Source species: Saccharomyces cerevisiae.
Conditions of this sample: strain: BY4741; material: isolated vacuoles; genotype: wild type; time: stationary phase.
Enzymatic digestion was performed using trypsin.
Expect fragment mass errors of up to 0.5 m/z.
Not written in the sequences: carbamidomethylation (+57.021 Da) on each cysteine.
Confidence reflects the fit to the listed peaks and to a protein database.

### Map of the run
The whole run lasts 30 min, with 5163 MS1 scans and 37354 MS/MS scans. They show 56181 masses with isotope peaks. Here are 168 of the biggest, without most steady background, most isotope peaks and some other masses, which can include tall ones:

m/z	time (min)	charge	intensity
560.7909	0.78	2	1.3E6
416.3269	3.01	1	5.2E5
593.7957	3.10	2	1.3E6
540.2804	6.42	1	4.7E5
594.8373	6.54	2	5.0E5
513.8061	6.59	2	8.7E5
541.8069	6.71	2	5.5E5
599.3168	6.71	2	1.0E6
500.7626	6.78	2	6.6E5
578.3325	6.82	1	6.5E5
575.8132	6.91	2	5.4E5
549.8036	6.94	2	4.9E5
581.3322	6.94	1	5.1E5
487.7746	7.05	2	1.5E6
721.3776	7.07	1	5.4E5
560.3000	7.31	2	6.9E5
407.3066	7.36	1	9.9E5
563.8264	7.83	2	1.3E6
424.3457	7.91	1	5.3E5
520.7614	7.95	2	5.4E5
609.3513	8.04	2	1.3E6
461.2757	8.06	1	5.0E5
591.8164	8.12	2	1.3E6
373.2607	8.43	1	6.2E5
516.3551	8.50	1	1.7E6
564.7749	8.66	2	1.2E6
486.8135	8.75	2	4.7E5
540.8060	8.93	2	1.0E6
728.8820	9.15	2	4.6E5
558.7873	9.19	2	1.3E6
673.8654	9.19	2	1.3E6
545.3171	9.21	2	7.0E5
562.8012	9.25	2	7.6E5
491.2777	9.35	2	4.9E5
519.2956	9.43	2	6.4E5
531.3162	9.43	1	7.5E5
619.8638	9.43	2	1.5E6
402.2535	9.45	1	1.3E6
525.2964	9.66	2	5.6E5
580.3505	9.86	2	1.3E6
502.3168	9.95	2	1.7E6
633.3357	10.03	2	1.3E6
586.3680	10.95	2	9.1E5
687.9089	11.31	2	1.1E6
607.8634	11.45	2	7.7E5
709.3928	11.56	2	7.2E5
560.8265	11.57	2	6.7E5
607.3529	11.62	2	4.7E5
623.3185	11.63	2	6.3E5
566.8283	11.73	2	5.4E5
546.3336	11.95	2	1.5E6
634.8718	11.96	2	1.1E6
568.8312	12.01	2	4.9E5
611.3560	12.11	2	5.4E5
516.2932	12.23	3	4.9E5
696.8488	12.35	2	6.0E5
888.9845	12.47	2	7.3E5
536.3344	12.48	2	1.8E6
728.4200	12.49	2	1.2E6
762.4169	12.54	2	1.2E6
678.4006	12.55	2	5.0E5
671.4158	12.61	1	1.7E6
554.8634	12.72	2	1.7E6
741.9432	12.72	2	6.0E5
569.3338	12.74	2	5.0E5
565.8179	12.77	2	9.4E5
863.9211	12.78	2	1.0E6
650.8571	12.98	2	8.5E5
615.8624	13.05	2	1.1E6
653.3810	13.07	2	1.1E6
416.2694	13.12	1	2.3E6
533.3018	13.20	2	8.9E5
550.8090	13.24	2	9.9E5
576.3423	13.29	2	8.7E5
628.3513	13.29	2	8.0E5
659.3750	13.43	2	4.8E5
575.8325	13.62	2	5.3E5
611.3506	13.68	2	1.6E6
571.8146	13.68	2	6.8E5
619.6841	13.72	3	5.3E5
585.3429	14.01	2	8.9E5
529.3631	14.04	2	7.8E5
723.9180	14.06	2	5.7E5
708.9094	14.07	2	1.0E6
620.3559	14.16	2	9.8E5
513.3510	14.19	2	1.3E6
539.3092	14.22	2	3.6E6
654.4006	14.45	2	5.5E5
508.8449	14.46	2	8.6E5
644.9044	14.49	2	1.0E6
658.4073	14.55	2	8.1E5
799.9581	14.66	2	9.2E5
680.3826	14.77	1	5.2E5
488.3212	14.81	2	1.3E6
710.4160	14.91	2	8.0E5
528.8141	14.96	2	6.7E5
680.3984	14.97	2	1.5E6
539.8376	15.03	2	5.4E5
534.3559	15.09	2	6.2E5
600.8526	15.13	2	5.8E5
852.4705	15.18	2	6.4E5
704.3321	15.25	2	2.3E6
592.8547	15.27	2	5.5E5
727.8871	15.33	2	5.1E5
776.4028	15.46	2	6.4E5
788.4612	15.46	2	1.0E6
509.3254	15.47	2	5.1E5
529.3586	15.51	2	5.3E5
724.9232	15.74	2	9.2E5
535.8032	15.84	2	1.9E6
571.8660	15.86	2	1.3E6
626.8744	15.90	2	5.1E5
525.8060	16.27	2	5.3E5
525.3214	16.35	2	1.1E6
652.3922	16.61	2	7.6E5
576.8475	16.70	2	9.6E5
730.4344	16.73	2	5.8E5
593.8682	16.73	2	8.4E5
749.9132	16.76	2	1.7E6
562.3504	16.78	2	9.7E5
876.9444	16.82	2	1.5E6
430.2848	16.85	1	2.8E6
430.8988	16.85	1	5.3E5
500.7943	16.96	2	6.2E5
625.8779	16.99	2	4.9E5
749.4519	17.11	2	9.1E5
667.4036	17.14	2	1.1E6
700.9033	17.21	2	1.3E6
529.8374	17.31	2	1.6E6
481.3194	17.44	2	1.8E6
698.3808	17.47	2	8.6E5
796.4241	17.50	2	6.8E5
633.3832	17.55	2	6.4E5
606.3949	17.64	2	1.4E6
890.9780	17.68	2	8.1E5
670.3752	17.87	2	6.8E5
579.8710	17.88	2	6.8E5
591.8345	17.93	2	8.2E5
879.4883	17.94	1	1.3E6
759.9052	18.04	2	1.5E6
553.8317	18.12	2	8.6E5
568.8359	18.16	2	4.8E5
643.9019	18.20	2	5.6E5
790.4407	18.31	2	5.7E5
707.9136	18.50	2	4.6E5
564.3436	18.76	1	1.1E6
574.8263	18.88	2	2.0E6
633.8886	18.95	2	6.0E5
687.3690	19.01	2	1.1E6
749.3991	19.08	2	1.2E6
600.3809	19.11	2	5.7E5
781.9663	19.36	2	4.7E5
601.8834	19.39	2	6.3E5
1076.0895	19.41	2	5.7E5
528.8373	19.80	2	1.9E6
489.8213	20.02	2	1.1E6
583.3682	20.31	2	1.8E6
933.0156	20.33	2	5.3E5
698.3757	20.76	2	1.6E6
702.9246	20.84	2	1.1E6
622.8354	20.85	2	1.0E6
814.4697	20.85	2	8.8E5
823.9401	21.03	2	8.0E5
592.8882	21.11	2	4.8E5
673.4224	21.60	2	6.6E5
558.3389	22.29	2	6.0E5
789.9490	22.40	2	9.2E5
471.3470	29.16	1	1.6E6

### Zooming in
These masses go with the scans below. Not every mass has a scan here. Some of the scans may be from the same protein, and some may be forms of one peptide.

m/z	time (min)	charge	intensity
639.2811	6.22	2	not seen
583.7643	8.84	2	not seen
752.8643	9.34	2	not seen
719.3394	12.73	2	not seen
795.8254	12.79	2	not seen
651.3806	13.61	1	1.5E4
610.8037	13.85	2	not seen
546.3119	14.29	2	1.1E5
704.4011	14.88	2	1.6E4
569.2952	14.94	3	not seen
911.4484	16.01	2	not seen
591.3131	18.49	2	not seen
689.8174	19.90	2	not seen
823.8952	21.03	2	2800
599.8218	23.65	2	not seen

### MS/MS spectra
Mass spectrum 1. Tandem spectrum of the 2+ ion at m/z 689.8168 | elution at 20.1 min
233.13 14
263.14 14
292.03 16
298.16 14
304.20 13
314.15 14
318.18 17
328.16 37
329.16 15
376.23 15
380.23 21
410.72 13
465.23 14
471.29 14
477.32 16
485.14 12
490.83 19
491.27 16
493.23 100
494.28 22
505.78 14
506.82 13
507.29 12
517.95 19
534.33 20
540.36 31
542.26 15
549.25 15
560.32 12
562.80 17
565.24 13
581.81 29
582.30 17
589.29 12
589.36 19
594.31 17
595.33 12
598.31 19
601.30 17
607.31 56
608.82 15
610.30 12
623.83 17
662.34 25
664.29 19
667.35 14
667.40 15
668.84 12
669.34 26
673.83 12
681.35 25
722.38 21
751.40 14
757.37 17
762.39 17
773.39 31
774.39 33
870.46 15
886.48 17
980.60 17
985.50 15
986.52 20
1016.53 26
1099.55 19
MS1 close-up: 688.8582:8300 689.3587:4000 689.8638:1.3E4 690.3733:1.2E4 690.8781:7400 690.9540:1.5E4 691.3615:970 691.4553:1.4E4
ID: DTEFIEHLNNF
Estimated confidence: 99%
Other candidates: n/a
Peak identities:
233.13 14 ?
263.14 14 y2-NH3
292.03 16 ?
298.16 14 ?
304.20 13 ?
314.15 14 ?
318.18 17 a3
328.16 37 b3-H2O
329.16 15 ?
376.23 15 y3-H2O
380.23 21 ?
410.72 13 ?
465.23 14 a4
471.29 14 ?
477.32 16 ?
485.14 12 ?
490.83 19 ?
491.27 16 ?
493.23 100 b4
494.28 22 b4 isotope
505.78 14 ?
506.82 13 ?
507.29 12 y4
517.95 19 ?
534.33 20 ?
540.36 31 ?
542.26 15 ?
549.25 15 ?
560.32 12 ?
562.80 17 ?
565.24 13 ?
581.81 29 y9++
582.30 17 ?
589.29 12 ?
589.36 19 ?
594.31 17 ?
595.33 12 ?
598.31 19 ?
601.30 17 ?
607.31 56 b10++
608.82 15 ?
610.30 12 ?
623.83 17 ?
662.34 25 ?
664.29 19 ?
667.35 14 ?
667.40 15 ?
668.84 12 ?
669.34 26 ?
673.83 12 ?
681.35 25 ?
722.38 21 ?
751.40 14 ?
757.37 17 ?
762.39 17 ?
773.39 31 y6
774.39 33 ?
870.46 15 ?
886.48 17 y7
980.60 17 ?
985.50 15 b8
986.52 20 ?
1016.53 26 y8-NH3
1099.55 19 b9

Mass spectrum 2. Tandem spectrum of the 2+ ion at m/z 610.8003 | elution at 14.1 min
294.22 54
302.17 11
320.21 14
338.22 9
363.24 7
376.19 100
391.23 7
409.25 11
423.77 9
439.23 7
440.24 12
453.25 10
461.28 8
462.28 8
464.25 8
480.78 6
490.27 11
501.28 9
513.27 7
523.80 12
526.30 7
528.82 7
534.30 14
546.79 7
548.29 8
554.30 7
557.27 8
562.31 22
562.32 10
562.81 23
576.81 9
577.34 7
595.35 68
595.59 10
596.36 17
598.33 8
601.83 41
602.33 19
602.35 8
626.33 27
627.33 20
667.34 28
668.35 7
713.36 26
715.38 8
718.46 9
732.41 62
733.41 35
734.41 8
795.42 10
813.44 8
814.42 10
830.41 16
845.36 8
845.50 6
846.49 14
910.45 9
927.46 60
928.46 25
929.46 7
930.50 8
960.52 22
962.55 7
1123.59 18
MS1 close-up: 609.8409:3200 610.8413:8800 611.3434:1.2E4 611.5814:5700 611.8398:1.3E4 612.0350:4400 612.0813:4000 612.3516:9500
ID: PYDLHSVDFK
Estimated confidence: 99%
Other candidates: n/a
Peak identities:
294.22 54 y2
302.17 11 ?
320.21 14 ?
338.22 9 ?
363.24 7 ?
376.19 100 b3
391.23 7 y3-H2O
409.25 11 y3
423.77 9 ?
439.23 7 ?
440.24 12 ?
453.25 10 ?
461.28 8 a4
462.28 8 ?
464.25 8 b8++
480.78 6 y8++
490.27 11 y4-H2O
501.28 9 ?
513.27 7 ?
523.80 12 ?
526.30 7 ?
528.82 7 ?
534.30 14 ?
546.79 7 ?
548.29 8 ?
554.30 7 ?
557.27 8 ?
562.31 22 y9++
562.32 10 ?
562.81 23 ?
576.81 9 ?
577.34 7 y5-H2O
595.35 68 y5
595.59 10 ?
596.36 17 ?
598.33 8 a5
601.83 41 prec-H2O++
602.33 19 ?
602.35 8 ?
626.33 27 b5
627.33 20 ?
667.34 28 ?
668.35 7 ?
713.36 26 b6
715.38 8 y6-NH3
718.46 9 ?
732.41 62 y6
733.41 35 y6 isotope
734.41 8 ?
795.42 10 ?
813.44 8 ?
814.42 10 ?
830.41 16 ?
845.36 8 y7
845.50 6 ?
846.49 14 ?
910.45 9 ?
927.46 60 b8
928.46 25 b8 isotope
929.46 7 ?
930.50 8 ?
960.52 22 y8
962.55 7 ?
1123.59 18 y9

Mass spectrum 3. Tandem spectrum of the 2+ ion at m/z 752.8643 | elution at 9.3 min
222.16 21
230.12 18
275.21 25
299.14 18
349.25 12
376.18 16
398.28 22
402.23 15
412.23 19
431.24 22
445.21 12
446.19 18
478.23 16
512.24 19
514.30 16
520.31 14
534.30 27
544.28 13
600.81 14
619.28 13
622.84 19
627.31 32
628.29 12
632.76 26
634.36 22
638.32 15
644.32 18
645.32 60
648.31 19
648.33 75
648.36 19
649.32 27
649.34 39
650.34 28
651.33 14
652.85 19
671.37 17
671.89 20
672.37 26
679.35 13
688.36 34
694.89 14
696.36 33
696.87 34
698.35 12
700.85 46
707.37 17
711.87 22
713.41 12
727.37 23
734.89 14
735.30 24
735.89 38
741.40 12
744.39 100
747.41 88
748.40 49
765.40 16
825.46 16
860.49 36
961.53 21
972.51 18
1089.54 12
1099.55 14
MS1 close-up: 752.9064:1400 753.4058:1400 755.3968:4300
ID: LSDNNTIVDGSNQK
Estimated confidence: 99%
Other candidates: n/a
Peak identities:
222.16 21 ?
230.12 18 ?
275.21 25 y2
299.14 18 ?
349.25 12 ?
376.18 16 ?
398.28 22 ?
402.23 15 a4
412.23 19 b4-H2O
431.24 22 ?
445.21 12 ?
446.19 18 ?
478.23 16 ?
512.24 19 ?
514.30 16 ?
520.31 14 ?
534.30 27 ?
544.28 13 b5
600.81 14 ?
619.28 13 ?
622.84 19 ?
627.31 32 b6-H2O
628.29 12 ?
632.76 26 ?
634.36 22 ?
638.32 15 ?
644.32 18 ?
645.32 60 b6
648.31 19 ?
648.33 75 y6
648.36 19 ?
649.32 27 ?
649.34 39 ?
650.34 28 ?
651.33 14 ?
652.85 19 y12++
671.37 17 ?
671.89 20 ?
672.37 26 ?
679.35 13 ?
688.36 34 ?
694.89 14 ?
696.36 33 y13++
696.87 34 ?
698.35 12 ?
700.85 46 ?
707.37 17 ?
711.87 22 ?
713.41 12 ?
727.37 23 ?
734.89 14 ?
735.30 24 ?
735.89 38 ?
741.40 12 b7-NH3
744.39 100 ?
747.41 88 y7
748.40 49 y7 isotope
765.40 16 ?
825.46 16 ?
860.49 36 y8
961.53 21 y9
972.51 18 b9
1089.54 12 ?
1099.55 14 b11-NH3

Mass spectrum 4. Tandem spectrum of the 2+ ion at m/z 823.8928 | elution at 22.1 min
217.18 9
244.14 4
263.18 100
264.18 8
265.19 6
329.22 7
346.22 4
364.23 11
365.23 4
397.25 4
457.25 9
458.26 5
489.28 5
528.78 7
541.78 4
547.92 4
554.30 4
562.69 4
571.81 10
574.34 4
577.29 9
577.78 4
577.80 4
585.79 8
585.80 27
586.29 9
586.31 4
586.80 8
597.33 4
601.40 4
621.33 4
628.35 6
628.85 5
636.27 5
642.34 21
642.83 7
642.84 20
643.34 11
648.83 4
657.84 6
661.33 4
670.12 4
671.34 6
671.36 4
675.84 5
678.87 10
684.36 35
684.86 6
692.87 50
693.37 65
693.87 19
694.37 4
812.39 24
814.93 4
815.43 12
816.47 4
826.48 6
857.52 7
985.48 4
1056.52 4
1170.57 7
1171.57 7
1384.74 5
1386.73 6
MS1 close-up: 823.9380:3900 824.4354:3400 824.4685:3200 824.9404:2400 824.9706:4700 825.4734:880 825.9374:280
ID: ANDRPEEPFNLTPF
Estimated confidence: 99%
Other candidates: n/a
Peak identities:
217.18 9 ?
244.14 4 ?
263.18 100 y2
264.18 8 ?
265.19 6 ?
329.22 7 ?
346.22 4 y3-H2O
364.23 11 y3
365.23 4 ?
397.25 4 ?
457.25 9 b4
458.26 5 ?
489.28 5 ?
528.78 7 ?
541.78 4 ?
547.92 4 ?
554.30 4 b5
562.69 4 ?
571.81 10 ?
574.34 4 y5-NH3
577.29 9 ?
577.78 4 ?
577.80 4 ?
585.79 8 ?
585.80 27 b10++
586.29 9 ?
586.31 4 ?
586.80 8 ?
597.33 4 ?
601.40 4 ?
621.33 4 ?
628.35 6 ?
628.85 5 ?
636.27 5 ?
642.34 21 b11++
642.83 7 ?
642.84 20 ?
643.34 11 ?
648.83 4 ?
657.84 6 ?
661.33 4 ?
670.12 4 ?
671.34 6 ?
671.36 4 ?
675.84 5 ?
678.87 10 ?
684.36 35 ?
684.86 6 ?
692.87 50 b12++
693.37 65 ?
693.87 19 ?
694.37 4 ?
812.39 24 b7
814.93 4 prec-H2O++
815.43 12 ?
816.47 4 ?
826.48 6 ?
857.52 7 ?
985.48 4 ?
1056.52 4 b9
1170.57 7 b10
1171.57 7 ?
1384.74 5 b12
1386.73 6 ?

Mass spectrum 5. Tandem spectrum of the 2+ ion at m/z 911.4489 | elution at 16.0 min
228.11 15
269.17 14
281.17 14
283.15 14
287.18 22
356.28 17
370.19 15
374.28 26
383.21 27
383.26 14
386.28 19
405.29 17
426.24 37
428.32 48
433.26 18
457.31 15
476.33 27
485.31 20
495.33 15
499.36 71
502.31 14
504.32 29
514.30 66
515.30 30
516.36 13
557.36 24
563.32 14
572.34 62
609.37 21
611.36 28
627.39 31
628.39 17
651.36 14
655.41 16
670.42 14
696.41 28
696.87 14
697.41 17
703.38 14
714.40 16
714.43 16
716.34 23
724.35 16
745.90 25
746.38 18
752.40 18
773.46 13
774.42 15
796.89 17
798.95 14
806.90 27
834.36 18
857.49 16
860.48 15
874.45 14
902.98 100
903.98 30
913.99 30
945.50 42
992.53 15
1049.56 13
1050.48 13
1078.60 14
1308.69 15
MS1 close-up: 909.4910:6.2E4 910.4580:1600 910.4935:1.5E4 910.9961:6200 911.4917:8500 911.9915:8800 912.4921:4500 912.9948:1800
ID: ATNGGILSYATSNNDVPK
Estimated confidence: 85%
Other candidates: none of these (prob. 15%)
Peak identities:
228.11 15 ?
269.17 14 b3-H2O
281.17 14 ?
283.15 14 ?
287.18 22 b3
356.28 17 ?
370.19 15 ?
374.28 26 ?
383.21 27 b5-H2O
383.26 14 ?
386.28 19 ?
405.29 17 ?
426.24 37 ?
428.32 48 ?
433.26 18 ?
457.31 15 ?
476.33 27 ?
485.31 20 ?
495.33 15 ?
499.36 71 ?
502.31 14 ?
504.32 29 ?
514.30 66 b6
515.30 30 b6 isotope
516.36 13 ?
557.36 24 ?
563.32 14 ?
572.34 62 y5
609.37 21 b7-H2O
611.36 28 ?
627.39 31 b7
628.39 17 b7 isotope
651.36 14 ?
655.41 16 ?
670.42 14 ?
696.41 28 b8-H2O
696.87 14 ?
697.41 17 ?
703.38 14 ?
714.40 16 b8
714.43 16 ?
716.34 23 ?
724.35 16 ?
745.90 25 ?
746.38 18 ?
752.40 18 ?
773.46 13 y7
774.42 15 ?
796.89 17 ?
798.95 14 ?
806.90 27 ?
834.36 18 ?
857.49 16 ?
860.48 15 b9-NH3
874.45 14 y8
902.98 100 ?
903.98 30 ?
913.99 30 ?
945.50 42 y9
992.53 15 ?
1049.56 13 b11
1050.48 13 ?
1078.60 14 ?
1308.69 15 y12

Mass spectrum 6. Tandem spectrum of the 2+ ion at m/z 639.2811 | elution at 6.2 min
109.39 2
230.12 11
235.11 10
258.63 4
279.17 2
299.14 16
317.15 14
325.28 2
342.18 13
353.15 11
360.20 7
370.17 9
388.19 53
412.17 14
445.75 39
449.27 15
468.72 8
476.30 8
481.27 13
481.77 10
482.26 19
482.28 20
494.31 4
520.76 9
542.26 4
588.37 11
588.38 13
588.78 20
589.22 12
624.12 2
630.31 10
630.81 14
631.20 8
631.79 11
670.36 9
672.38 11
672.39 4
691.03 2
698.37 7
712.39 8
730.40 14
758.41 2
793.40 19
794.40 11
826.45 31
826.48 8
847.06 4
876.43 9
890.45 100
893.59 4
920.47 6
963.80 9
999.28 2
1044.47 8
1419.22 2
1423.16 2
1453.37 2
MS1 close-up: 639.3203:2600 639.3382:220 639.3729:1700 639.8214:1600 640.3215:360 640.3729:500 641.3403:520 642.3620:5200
ID: SGGDAPGM[Oxidation]NSNVR
Estimated confidence: 99%
Other candidates: n/a
Peak identities:
109.39 2 ?
230.12 11 ?
235.11 10 ?
258.63 4 ?
279.17 2 ?
299.14 16 b4-H2O
317.15 14 b4
325.28 2 ?
342.18 13 ?
353.15 11 ?
360.20 7 a5
370.17 9 b5-H2O
388.19 53 b5 or y3
412.17 14 ?
445.75 39 y8++
449.27 15 ?
468.72 8 ?
476.30 8 ?
481.27 13 y9++
481.77 10 ?
482.26 19 ?
482.28 20 ?
494.31 4 ?
520.76 9 ?
542.26 4 b7
588.37 11 ?
588.38 13 ?
588.78 20 ?
589.22 12 ?
624.12 2 ?
630.31 10 prec-H2O++
630.81 14 ?
631.20 8 ?
631.79 11 ?
670.36 9 ?
672.38 11 ?
672.39 4 ?
691.03 2 ?
698.37 7 ?
712.39 8 ?
730.40 14 ?
758.41 2 ?
793.40 19 y7
794.40 11 y7 isotope
826.45 31 ?
826.48 8 ?
847.06 4 ?
876.43 9 ?
890.45 100 y8
893.59 4 ?
920.47 6 ?
963.80 9 ?
999.28 2 ?
1044.47 8 ?
1419.22 2 ?
1423.16 2 ?
1453.37 2 ?

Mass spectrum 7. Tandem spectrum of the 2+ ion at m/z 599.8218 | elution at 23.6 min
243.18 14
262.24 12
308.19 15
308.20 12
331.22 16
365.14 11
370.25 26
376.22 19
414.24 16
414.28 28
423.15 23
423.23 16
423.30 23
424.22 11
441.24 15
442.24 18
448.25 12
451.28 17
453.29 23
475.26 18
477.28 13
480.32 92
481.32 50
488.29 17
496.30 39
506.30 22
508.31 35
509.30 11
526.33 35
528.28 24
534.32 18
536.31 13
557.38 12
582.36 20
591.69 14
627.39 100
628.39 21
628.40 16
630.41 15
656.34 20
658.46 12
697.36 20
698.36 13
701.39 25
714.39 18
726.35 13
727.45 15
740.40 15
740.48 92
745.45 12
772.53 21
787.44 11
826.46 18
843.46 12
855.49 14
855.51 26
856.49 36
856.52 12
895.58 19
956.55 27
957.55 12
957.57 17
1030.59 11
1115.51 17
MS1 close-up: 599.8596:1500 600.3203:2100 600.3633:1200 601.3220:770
ID: ELTDLFGYKL
Estimated confidence: 99%
Other candidates: n/a
Peak identities:
243.18 14 b2
262.24 12 ?
308.19 15 ?
308.20 12 ?
331.22 16 ?
365.14 11 ?
370.25 26 ?
376.22 19 ?
414.24 16 ?
414.28 28 ?
423.15 23 ?
423.23 16 ?
423.30 23 y3
424.22 11 ?
441.24 15 b4-H2O
442.24 18 ?
448.25 12 ?
451.28 17 ?
453.29 23 ?
475.26 18 ?
477.28 13 ?
480.32 92 y4
481.32 50 ?
488.29 17 ?
496.30 39 ?
506.30 22 ?
508.31 35 ?
509.30 11 ?
526.33 35 y9-H2O++
528.28 24 ?
534.32 18 ?
536.31 13 ?
557.38 12 ?
582.36 20 ?
591.69 14 ?
627.39 100 y5
628.39 21 y5 isotope
628.40 16 ?
630.41 15 ?
656.34 20 ?
658.46 12 ?
697.36 20 ?
698.36 13 ?
701.39 25 b6-H2O
714.39 18 ?
726.35 13 ?
727.45 15 ?
740.40 15 ?
740.48 92 y6
745.45 12 ?
772.53 21 ?
787.44 11 ?
826.46 18 ?
843.46 12 ?
855.49 14 ?
855.51 26 y7
856.49 36 ?
856.52 12 ?
895.58 19 ?
956.55 27 y8
957.55 12 y8 isotope
957.57 17 ?
1030.59 11 ?
1115.51 17 ?

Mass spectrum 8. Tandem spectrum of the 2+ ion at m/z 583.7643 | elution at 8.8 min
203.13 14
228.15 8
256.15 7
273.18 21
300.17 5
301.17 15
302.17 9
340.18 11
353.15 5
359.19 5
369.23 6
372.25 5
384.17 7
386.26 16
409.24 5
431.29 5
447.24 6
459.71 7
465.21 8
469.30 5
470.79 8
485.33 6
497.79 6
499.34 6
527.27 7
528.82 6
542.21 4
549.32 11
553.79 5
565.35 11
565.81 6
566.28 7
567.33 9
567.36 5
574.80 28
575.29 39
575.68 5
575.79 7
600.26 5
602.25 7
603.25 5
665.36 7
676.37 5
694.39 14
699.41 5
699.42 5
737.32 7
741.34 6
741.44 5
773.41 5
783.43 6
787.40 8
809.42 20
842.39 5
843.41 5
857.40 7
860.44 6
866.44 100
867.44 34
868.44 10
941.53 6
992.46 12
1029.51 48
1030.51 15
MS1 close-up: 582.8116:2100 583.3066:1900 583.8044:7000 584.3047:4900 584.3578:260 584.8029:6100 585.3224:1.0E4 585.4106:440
ID: HYGDEYINR
Estimated confidence: 99%
Other candidates: n/a
Peak identities:
203.13 14 ?
228.15 8 ?
256.15 7 ?
273.18 21 a2
300.17 5 ?
301.17 15 b2
302.17 9 ?
340.18 11 b3-H2O
353.15 5 ?
359.19 5 ?
369.23 6 ?
372.25 5 ?
384.17 7 ?
386.26 16 ?
409.24 5 ?
431.29 5 ?
447.24 6 ?
459.71 7 ?
465.21 8 ?
469.30 5 ?
470.79 8 ?
485.33 6 ?
497.79 6 ?
499.34 6 ?
527.27 7 ?
528.82 6 ?
542.21 4 ?
549.32 11 ?
553.79 5 ?
565.35 11 y4
565.81 6 ?
566.28 7 ?
567.33 9 ?
567.36 5 ?
574.80 28 prec-H2O++
575.29 39 ?
575.68 5 ?
575.79 7 ?
600.26 5 ?
602.25 7 b5
603.25 5 ?
665.36 7 ?
676.37 5 y5-H2O
694.39 14 y5
699.41 5 ?
699.42 5 ?
737.32 7 a6
741.34 6 ?
741.44 5 ?
773.41 5 ?
783.43 6 ?
787.40 8 ?
809.42 20 y6
842.39 5 ?
843.41 5 ?
857.40 7 ?
860.44 6 b7-H2O
866.44 100 y7
867.44 34 y7 isotope
868.44 10 ?
941.53 6 ?
992.46 12 b8
1029.51 48 y8
1030.51 15 y8 isotope

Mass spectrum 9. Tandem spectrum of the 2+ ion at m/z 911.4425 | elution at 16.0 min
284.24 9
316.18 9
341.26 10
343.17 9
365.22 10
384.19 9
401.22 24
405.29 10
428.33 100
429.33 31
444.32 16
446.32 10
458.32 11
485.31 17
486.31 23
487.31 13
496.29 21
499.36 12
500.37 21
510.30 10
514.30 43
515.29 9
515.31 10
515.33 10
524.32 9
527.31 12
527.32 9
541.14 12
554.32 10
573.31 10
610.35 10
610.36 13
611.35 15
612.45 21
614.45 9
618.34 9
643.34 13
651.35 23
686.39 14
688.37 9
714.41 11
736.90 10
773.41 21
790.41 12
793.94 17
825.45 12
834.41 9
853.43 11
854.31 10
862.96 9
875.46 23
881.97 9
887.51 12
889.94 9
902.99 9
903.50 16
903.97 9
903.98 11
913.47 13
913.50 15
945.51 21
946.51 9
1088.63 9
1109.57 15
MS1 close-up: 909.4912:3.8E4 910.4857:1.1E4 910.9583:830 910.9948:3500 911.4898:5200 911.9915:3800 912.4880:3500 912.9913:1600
The same precursor as scan 5 and at about the same time. The peaks in common include that scan's b6, b8, y7 and y9.
ID: ATNGGILSYATSNNDVPK
Estimated confidence: 90%
Other candidates: n/a
Peak identities:
284.24 9 ?
316.18 9 a4
341.26 10 ?
343.17 9 y3
365.22 10 ?
384.19 9 b5-NH3
401.22 24 b5
405.29 10 ?
428.33 100 ?
429.33 31 ?
444.32 16 ?
446.32 10 ?
458.32 11 y4
485.31 17 ?
486.31 23 a6
487.31 13 ?
496.29 21 b6-H2O
499.36 12 ?
500.37 21 ?
510.30 10 ?
514.30 43 b6
515.29 9 b6 isotope
515.31 10 ?
515.33 10 ?
524.32 9 ?
527.31 12 ?
527.32 9 ?
541.14 12 ?
554.32 10 y5-H2O
573.31 10 ?
610.35 10 ?
610.36 13 b7-NH3
611.35 15 ?
612.45 21 ?
614.45 9 ?
618.34 9 ?
643.34 13 ?
651.35 23 ?
686.39 14 y6
688.37 9 ?
714.41 11 b8
736.90 10 ?
773.41 21 y7
790.41 12 ?
793.94 17 ?
825.45 12 y16++
834.41 9 ?
853.43 11 ?
854.31 10 ?
862.96 9 ?
875.46 23 ?
881.97 9 ?
887.51 12 ?
889.94 9 ?
902.99 9 ?
903.50 16 ?
903.97 9 ?
903.98 11 ?
913.47 13 ?
913.50 15 ?
945.51 21 y9
946.51 9 y9 isotope
1088.63 9 ?
1109.57 15 ?

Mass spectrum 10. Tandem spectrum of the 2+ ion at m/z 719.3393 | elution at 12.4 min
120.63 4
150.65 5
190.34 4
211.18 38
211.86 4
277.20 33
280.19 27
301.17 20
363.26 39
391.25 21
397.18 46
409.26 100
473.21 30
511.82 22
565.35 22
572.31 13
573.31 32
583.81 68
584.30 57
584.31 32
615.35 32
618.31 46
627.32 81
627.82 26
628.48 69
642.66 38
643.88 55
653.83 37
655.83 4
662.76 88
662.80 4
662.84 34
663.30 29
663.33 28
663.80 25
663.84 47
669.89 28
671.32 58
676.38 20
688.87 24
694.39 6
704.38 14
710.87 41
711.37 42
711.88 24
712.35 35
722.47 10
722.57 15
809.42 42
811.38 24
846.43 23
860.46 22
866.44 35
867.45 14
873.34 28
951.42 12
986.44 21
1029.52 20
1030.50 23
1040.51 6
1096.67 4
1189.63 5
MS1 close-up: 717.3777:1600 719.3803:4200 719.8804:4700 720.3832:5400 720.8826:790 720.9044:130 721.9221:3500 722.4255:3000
Relative to scan 8, the neutral mass is about 271.15 Da heavier. Shared peaks include that scan's y4, y5, y6, y7 and y8. Moved by the same mass: that scan's b2 to 572.31 (b5 here), b5 to 873.34 (b8 here).
ID: LASHYGDEYINR
Estimated confidence: 99%
Other candidates: n/a
Peak identities:
120.63 4 ?
150.65 5 ?
190.34 4 ?
211.18 38 ?
211.86 4 ?
277.20 33 ?
280.19 27 ?
301.17 20 ?
363.26 39 ?
391.25 21 b4-H2O
397.18 46 ?
409.26 100 b4
473.21 30 ?
511.82 22 ?
565.35 22 y4
572.31 13 b5
573.31 32 ?
583.81 68 y9++
584.30 57 ?
584.31 32 ?
615.35 32 ?
618.31 46 ?
627.32 81 y10++
627.82 26 ?
628.48 69 ?
642.66 38 ?
643.88 55 ?
653.83 37 ?
655.83 4 ?
662.76 88 y11++
662.80 4 ?
662.84 34 ?
663.30 29 ?
663.33 28 ?
663.80 25 ?
663.84 47 ?
669.89 28 ?
671.32 58 ?
676.38 20 y5-H2O
688.87 24 ?
694.39 6 y5
704.38 14 ?
710.87 41 ?
711.37 42 ?
711.88 24 ?
712.35 35 ?
722.47 10 ?
722.57 15 ?
809.42 42 y6
811.38 24 ?
846.43 23 ?
860.46 22 ?
866.44 35 y7
867.45 14 y7 isotope
873.34 28 b8
951.42 12 ?
986.44 21 ?
1029.52 20 y8
1030.50 23 ?
1040.51 6 ?
1096.67 4 ?
1189.63 5 ?

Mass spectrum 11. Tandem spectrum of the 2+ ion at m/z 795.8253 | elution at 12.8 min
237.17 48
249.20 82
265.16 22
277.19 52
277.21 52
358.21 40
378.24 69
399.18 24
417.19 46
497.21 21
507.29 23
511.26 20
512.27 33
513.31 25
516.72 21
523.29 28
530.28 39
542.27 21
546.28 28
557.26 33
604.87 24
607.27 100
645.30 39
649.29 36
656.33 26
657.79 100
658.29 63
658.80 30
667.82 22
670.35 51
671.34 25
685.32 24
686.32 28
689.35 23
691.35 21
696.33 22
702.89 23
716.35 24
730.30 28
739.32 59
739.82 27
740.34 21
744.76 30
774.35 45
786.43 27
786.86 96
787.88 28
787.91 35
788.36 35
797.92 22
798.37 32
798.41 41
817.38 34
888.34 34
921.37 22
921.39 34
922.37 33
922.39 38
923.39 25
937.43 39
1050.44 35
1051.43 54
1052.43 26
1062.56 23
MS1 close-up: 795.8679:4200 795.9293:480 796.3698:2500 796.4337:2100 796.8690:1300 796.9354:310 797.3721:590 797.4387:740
ID: IYTYEM[Oxidation]EDLHTC
Estimated confidence: 99%
Other candidates: n/a
Peak identities:
237.17 48 ?
249.20 82 a2
265.16 22 ?
277.19 52 b2
277.21 52 ?
358.21 40 ?
378.24 69 b3
399.18 24 y3-H2O
417.19 46 y3
497.21 21 ?
507.29 23 ?
511.26 20 ?
512.27 33 ?
513.31 25 ?
516.72 21 ?
523.29 28 b4-H2O
530.28 39 y4
542.27 21 ?
546.28 28 ?
557.26 33 ?
604.87 24 ?
607.27 100 y9++
645.30 39 y5
649.29 36 ?
656.33 26 b10++
657.79 100 y10++
658.29 63 ?
658.80 30 ?
667.82 22 ?
670.35 51 b5
671.34 25 b5 isotope
685.32 24 ?
686.32 28 ?
689.35 23 ?
691.35 21 ?
696.33 22 ?
702.89 23 ?
716.35 24 ?
730.30 28 ?
739.32 59 y11++
739.82 27 ?
740.34 21 ?
744.76 30 ?
774.35 45 y6
786.43 27 ?
786.86 96 prec-H2O++
787.88 28 ?
787.91 35 ?
788.36 35 ?
797.92 22 ?
798.37 32 ?
798.41 41 ?
817.38 34 b6
888.34 34 ?
921.37 22 ?
921.39 34 y7
922.37 33 ?
922.39 38 ?
923.39 25 ?
937.43 39 ?
1050.44 35 y8
1051.43 54 ?
1052.43 26 ?
1062.56 23 ?

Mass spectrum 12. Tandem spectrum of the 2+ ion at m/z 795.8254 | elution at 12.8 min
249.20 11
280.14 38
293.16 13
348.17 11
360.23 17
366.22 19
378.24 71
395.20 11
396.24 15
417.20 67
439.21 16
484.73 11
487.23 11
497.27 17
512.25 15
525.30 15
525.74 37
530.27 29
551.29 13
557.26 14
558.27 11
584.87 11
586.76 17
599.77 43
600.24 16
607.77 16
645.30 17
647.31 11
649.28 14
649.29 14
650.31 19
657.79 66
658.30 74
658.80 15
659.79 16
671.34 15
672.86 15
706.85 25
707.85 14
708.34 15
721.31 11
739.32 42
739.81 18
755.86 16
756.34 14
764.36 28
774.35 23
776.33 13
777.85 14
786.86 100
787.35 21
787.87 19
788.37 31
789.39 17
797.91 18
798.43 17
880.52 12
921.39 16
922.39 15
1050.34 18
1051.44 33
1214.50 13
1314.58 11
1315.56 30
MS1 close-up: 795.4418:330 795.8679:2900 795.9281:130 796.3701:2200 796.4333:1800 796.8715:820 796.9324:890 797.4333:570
The same precursor as scan 11 and at about the same time. Recurring here: that scan's y3, y4, y5, y6, y7, y8, y10++ and y11++.
ID: IYTYEM[Oxidation]EDLHTC
Estimated confidence: 99%
Other candidates: n/a
Peak identities:
249.20 11 a2
280.14 38 y2
293.16 13 ?
348.17 11 ?
360.23 17 b3-H2O
366.22 19 ?
378.24 71 b3
395.20 11 ?
396.24 15 ?
417.20 67 y3
439.21 16 ?
484.73 11 ?
487.23 11 ?
497.27 17 ?
512.25 15 y4-H2O
525.30 15 ?
525.74 37 y8++
530.27 29 y4
551.29 13 ?
557.26 14 ?
558.27 11 ?
584.87 11 ?
586.76 17 ?
599.77 43 ?
600.24 16 ?
607.77 16 ?
645.30 17 y5
647.31 11 ?
649.28 14 ?
649.29 14 ?
650.31 19 ?
657.79 66 y10++
658.30 74 ?
658.80 15 ?
659.79 16 ?
671.34 15 ?
672.86 15 ?
706.85 25 ?
707.85 14 ?
708.34 15 ?
721.31 11 ?
739.32 42 y11++
739.81 18 ?
755.86 16 ?
756.34 14 y6-H2O
764.36 28 ?
774.35 23 y6
776.33 13 ?
777.85 14 ?
786.86 100 prec-H2O++
787.35 21 ?
787.87 19 ?
788.37 31 ?
789.39 17 ?
797.91 18 ?
798.43 17 ?
880.52 12 ?
921.39 16 y7
922.39 15 ?
1050.34 18 y8
1051.44 33 ?
1214.50 13 ?
1314.58 11 y10
1315.56 30 ?

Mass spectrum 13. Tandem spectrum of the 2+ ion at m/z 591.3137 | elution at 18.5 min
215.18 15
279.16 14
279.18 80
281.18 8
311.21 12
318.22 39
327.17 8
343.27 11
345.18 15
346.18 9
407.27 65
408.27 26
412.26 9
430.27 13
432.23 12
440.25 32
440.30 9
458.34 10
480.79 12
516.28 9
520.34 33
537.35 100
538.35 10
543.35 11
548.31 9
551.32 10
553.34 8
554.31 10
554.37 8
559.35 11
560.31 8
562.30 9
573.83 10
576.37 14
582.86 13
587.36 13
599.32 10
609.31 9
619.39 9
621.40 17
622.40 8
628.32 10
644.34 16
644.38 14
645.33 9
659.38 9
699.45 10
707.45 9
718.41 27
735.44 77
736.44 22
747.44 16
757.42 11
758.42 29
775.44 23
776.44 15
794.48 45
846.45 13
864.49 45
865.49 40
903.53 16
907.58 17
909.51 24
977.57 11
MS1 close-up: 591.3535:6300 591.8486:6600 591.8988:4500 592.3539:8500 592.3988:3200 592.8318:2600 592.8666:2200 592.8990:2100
ID: GFLENTLKPY
Estimated confidence: 99%
Other candidates: n/a
Peak identities:
215.18 15 ?
279.16 14 ?
279.18 80 y2
281.18 8 b5++
311.21 12 y5++
318.22 39 b3
327.17 8 ?
343.27 11 ?
345.18 15 ?
346.18 9 ?
407.27 65 y3
408.27 26 ?
412.26 9 ?
430.27 13 ?
432.23 12 ?
440.25 32 ?
440.30 9 ?
458.34 10 ?
480.79 12 ?
516.28 9 ?
520.34 33 y4
537.35 100 ?
538.35 10 ?
543.35 11 b5-H2O
548.31 9 ?
551.32 10 ?
553.34 8 ?
554.31 10 ?
554.37 8 ?
559.35 11 ?
560.31 8 ?
562.30 9 ?
573.83 10 ?
576.37 14 ?
582.86 13 ?
587.36 13 ?
599.32 10 ?
609.31 9 ?
619.39 9 ?
621.40 17 y5
622.40 8 y5 isotope
628.32 10 ?
644.34 16 b6-H2O
644.38 14 ?
645.33 9 ?
659.38 9 ?
699.45 10 ?
707.45 9 ?
718.41 27 y6-NH3
735.44 77 y6
736.44 22 y6 isotope
747.44 16 ?
757.42 11 b7-H2O
758.42 29 b7-NH3
775.44 23 b7
776.44 15 b7 isotope
794.48 45 ?
846.45 13 y7-H2O
864.49 45 y7
865.49 40 ?
903.53 16 b8
907.58 17 ?
909.51 24 ?
977.57 11 y8

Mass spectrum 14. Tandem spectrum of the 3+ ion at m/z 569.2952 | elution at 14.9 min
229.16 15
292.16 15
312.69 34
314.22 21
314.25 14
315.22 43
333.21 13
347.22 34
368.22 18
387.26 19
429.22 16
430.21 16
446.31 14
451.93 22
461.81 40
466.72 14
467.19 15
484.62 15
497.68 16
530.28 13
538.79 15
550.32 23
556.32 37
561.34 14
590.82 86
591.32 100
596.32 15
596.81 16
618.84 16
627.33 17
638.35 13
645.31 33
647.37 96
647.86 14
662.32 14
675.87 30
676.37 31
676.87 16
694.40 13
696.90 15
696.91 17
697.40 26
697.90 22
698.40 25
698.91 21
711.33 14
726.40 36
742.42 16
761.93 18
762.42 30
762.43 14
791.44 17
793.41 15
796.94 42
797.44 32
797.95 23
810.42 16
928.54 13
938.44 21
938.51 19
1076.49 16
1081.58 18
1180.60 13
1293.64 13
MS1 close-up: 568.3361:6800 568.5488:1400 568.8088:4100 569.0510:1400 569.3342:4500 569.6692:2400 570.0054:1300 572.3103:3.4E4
ID: LAEVITAEADGRFDAK
Estimated confidence: 99%
Other candidates: n/a
Peak identities:
229.16 15 ?
292.16 15 ?
312.69 34 ?
314.22 21 b3
314.25 14 ?
315.22 43 ?
333.21 13 y3
347.22 34 y6++
368.22 18 ?
387.26 19 ?
429.22 16 ?
430.21 16 ?
446.31 14 ?
451.93 22 ?
461.81 40 ?
466.72 14 ?
467.19 15 ?
484.62 15 ?
497.68 16 ?
530.28 13 ?
538.79 15 ?
550.32 23 ?
556.32 37 ?
561.34 14 ?
590.82 86 y11++
591.32 100 ?
596.32 15 ?
596.81 16 ?
618.84 16 ?
627.33 17 b6
638.35 13 ?
645.31 33 ?
647.37 96 y12++
647.86 14 ?
662.32 14 ?
675.87 30 ?
676.37 31 y6-NH3
676.87 16 ?
694.40 13 ?
696.90 15 ?
696.91 17 y13++
697.40 26 ?
697.90 22 ?
698.40 25 ?
698.91 21 ?
711.33 14 ?
726.40 36 ?
742.42 16 ?
761.93 18 ?
762.42 30 ?
762.43 14 ?
791.44 17 y7-NH3
793.41 15 ?
796.94 42 y15++
797.44 32 ?
797.95 23 ?
810.42 16 ?
928.54 13 ?
938.44 21 ?
938.51 19 ?
1076.49 16 ?
1081.58 18 ?
1180.60 13 y11
1293.64 13 y12

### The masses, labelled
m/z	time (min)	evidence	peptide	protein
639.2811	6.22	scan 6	SGGDAPGM[Oxidation]NSNVR	PFK2
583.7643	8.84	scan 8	HYGDEYINR	ERG2
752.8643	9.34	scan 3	LSDNNTIVDGSNQK	MDN1
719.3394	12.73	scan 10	LASHYGDEYINR	ERG2
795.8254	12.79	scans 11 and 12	IYTYEM[Oxidation]EDLHTC	SLM4
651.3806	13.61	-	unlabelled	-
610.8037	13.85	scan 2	PYDLHSVDFK	SLM4
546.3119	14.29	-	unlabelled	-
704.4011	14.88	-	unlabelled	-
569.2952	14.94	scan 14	LAEVITAEADGRFDAK	PFK2
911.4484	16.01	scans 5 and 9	ATNGGILSYATSNNDVPK	SLM4
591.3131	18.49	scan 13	GFLENTLKPY	SLM4
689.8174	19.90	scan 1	DTEFIEHLNNF	PFK2
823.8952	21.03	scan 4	ANDRPEEPFNLTPF	OSH2
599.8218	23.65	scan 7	ELTDLFGYKL	SLM4

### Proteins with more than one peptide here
- Scans 1, 6 and 14: 3 peptides of ATP-dependent 6-phosphofructokinase subunit beta (PFK2, P16862). These scans cover residues 204-216, 558-568 and 832-847 of its 959 residues.
- Scans 2, 5, 7, 9, 11, 12 and 13: 5 peptides of Protein SLM4 (SLM4, P38247). These scans cover residues 11-28, 40-57, 107-118 and 152-161 of its 162 residues.
- Scans 8 and 10: 2 peptides of C-8 sterol isomerase ERG2 (ERG2, P32352). These scans cover residues 66-77 of its 222 residues.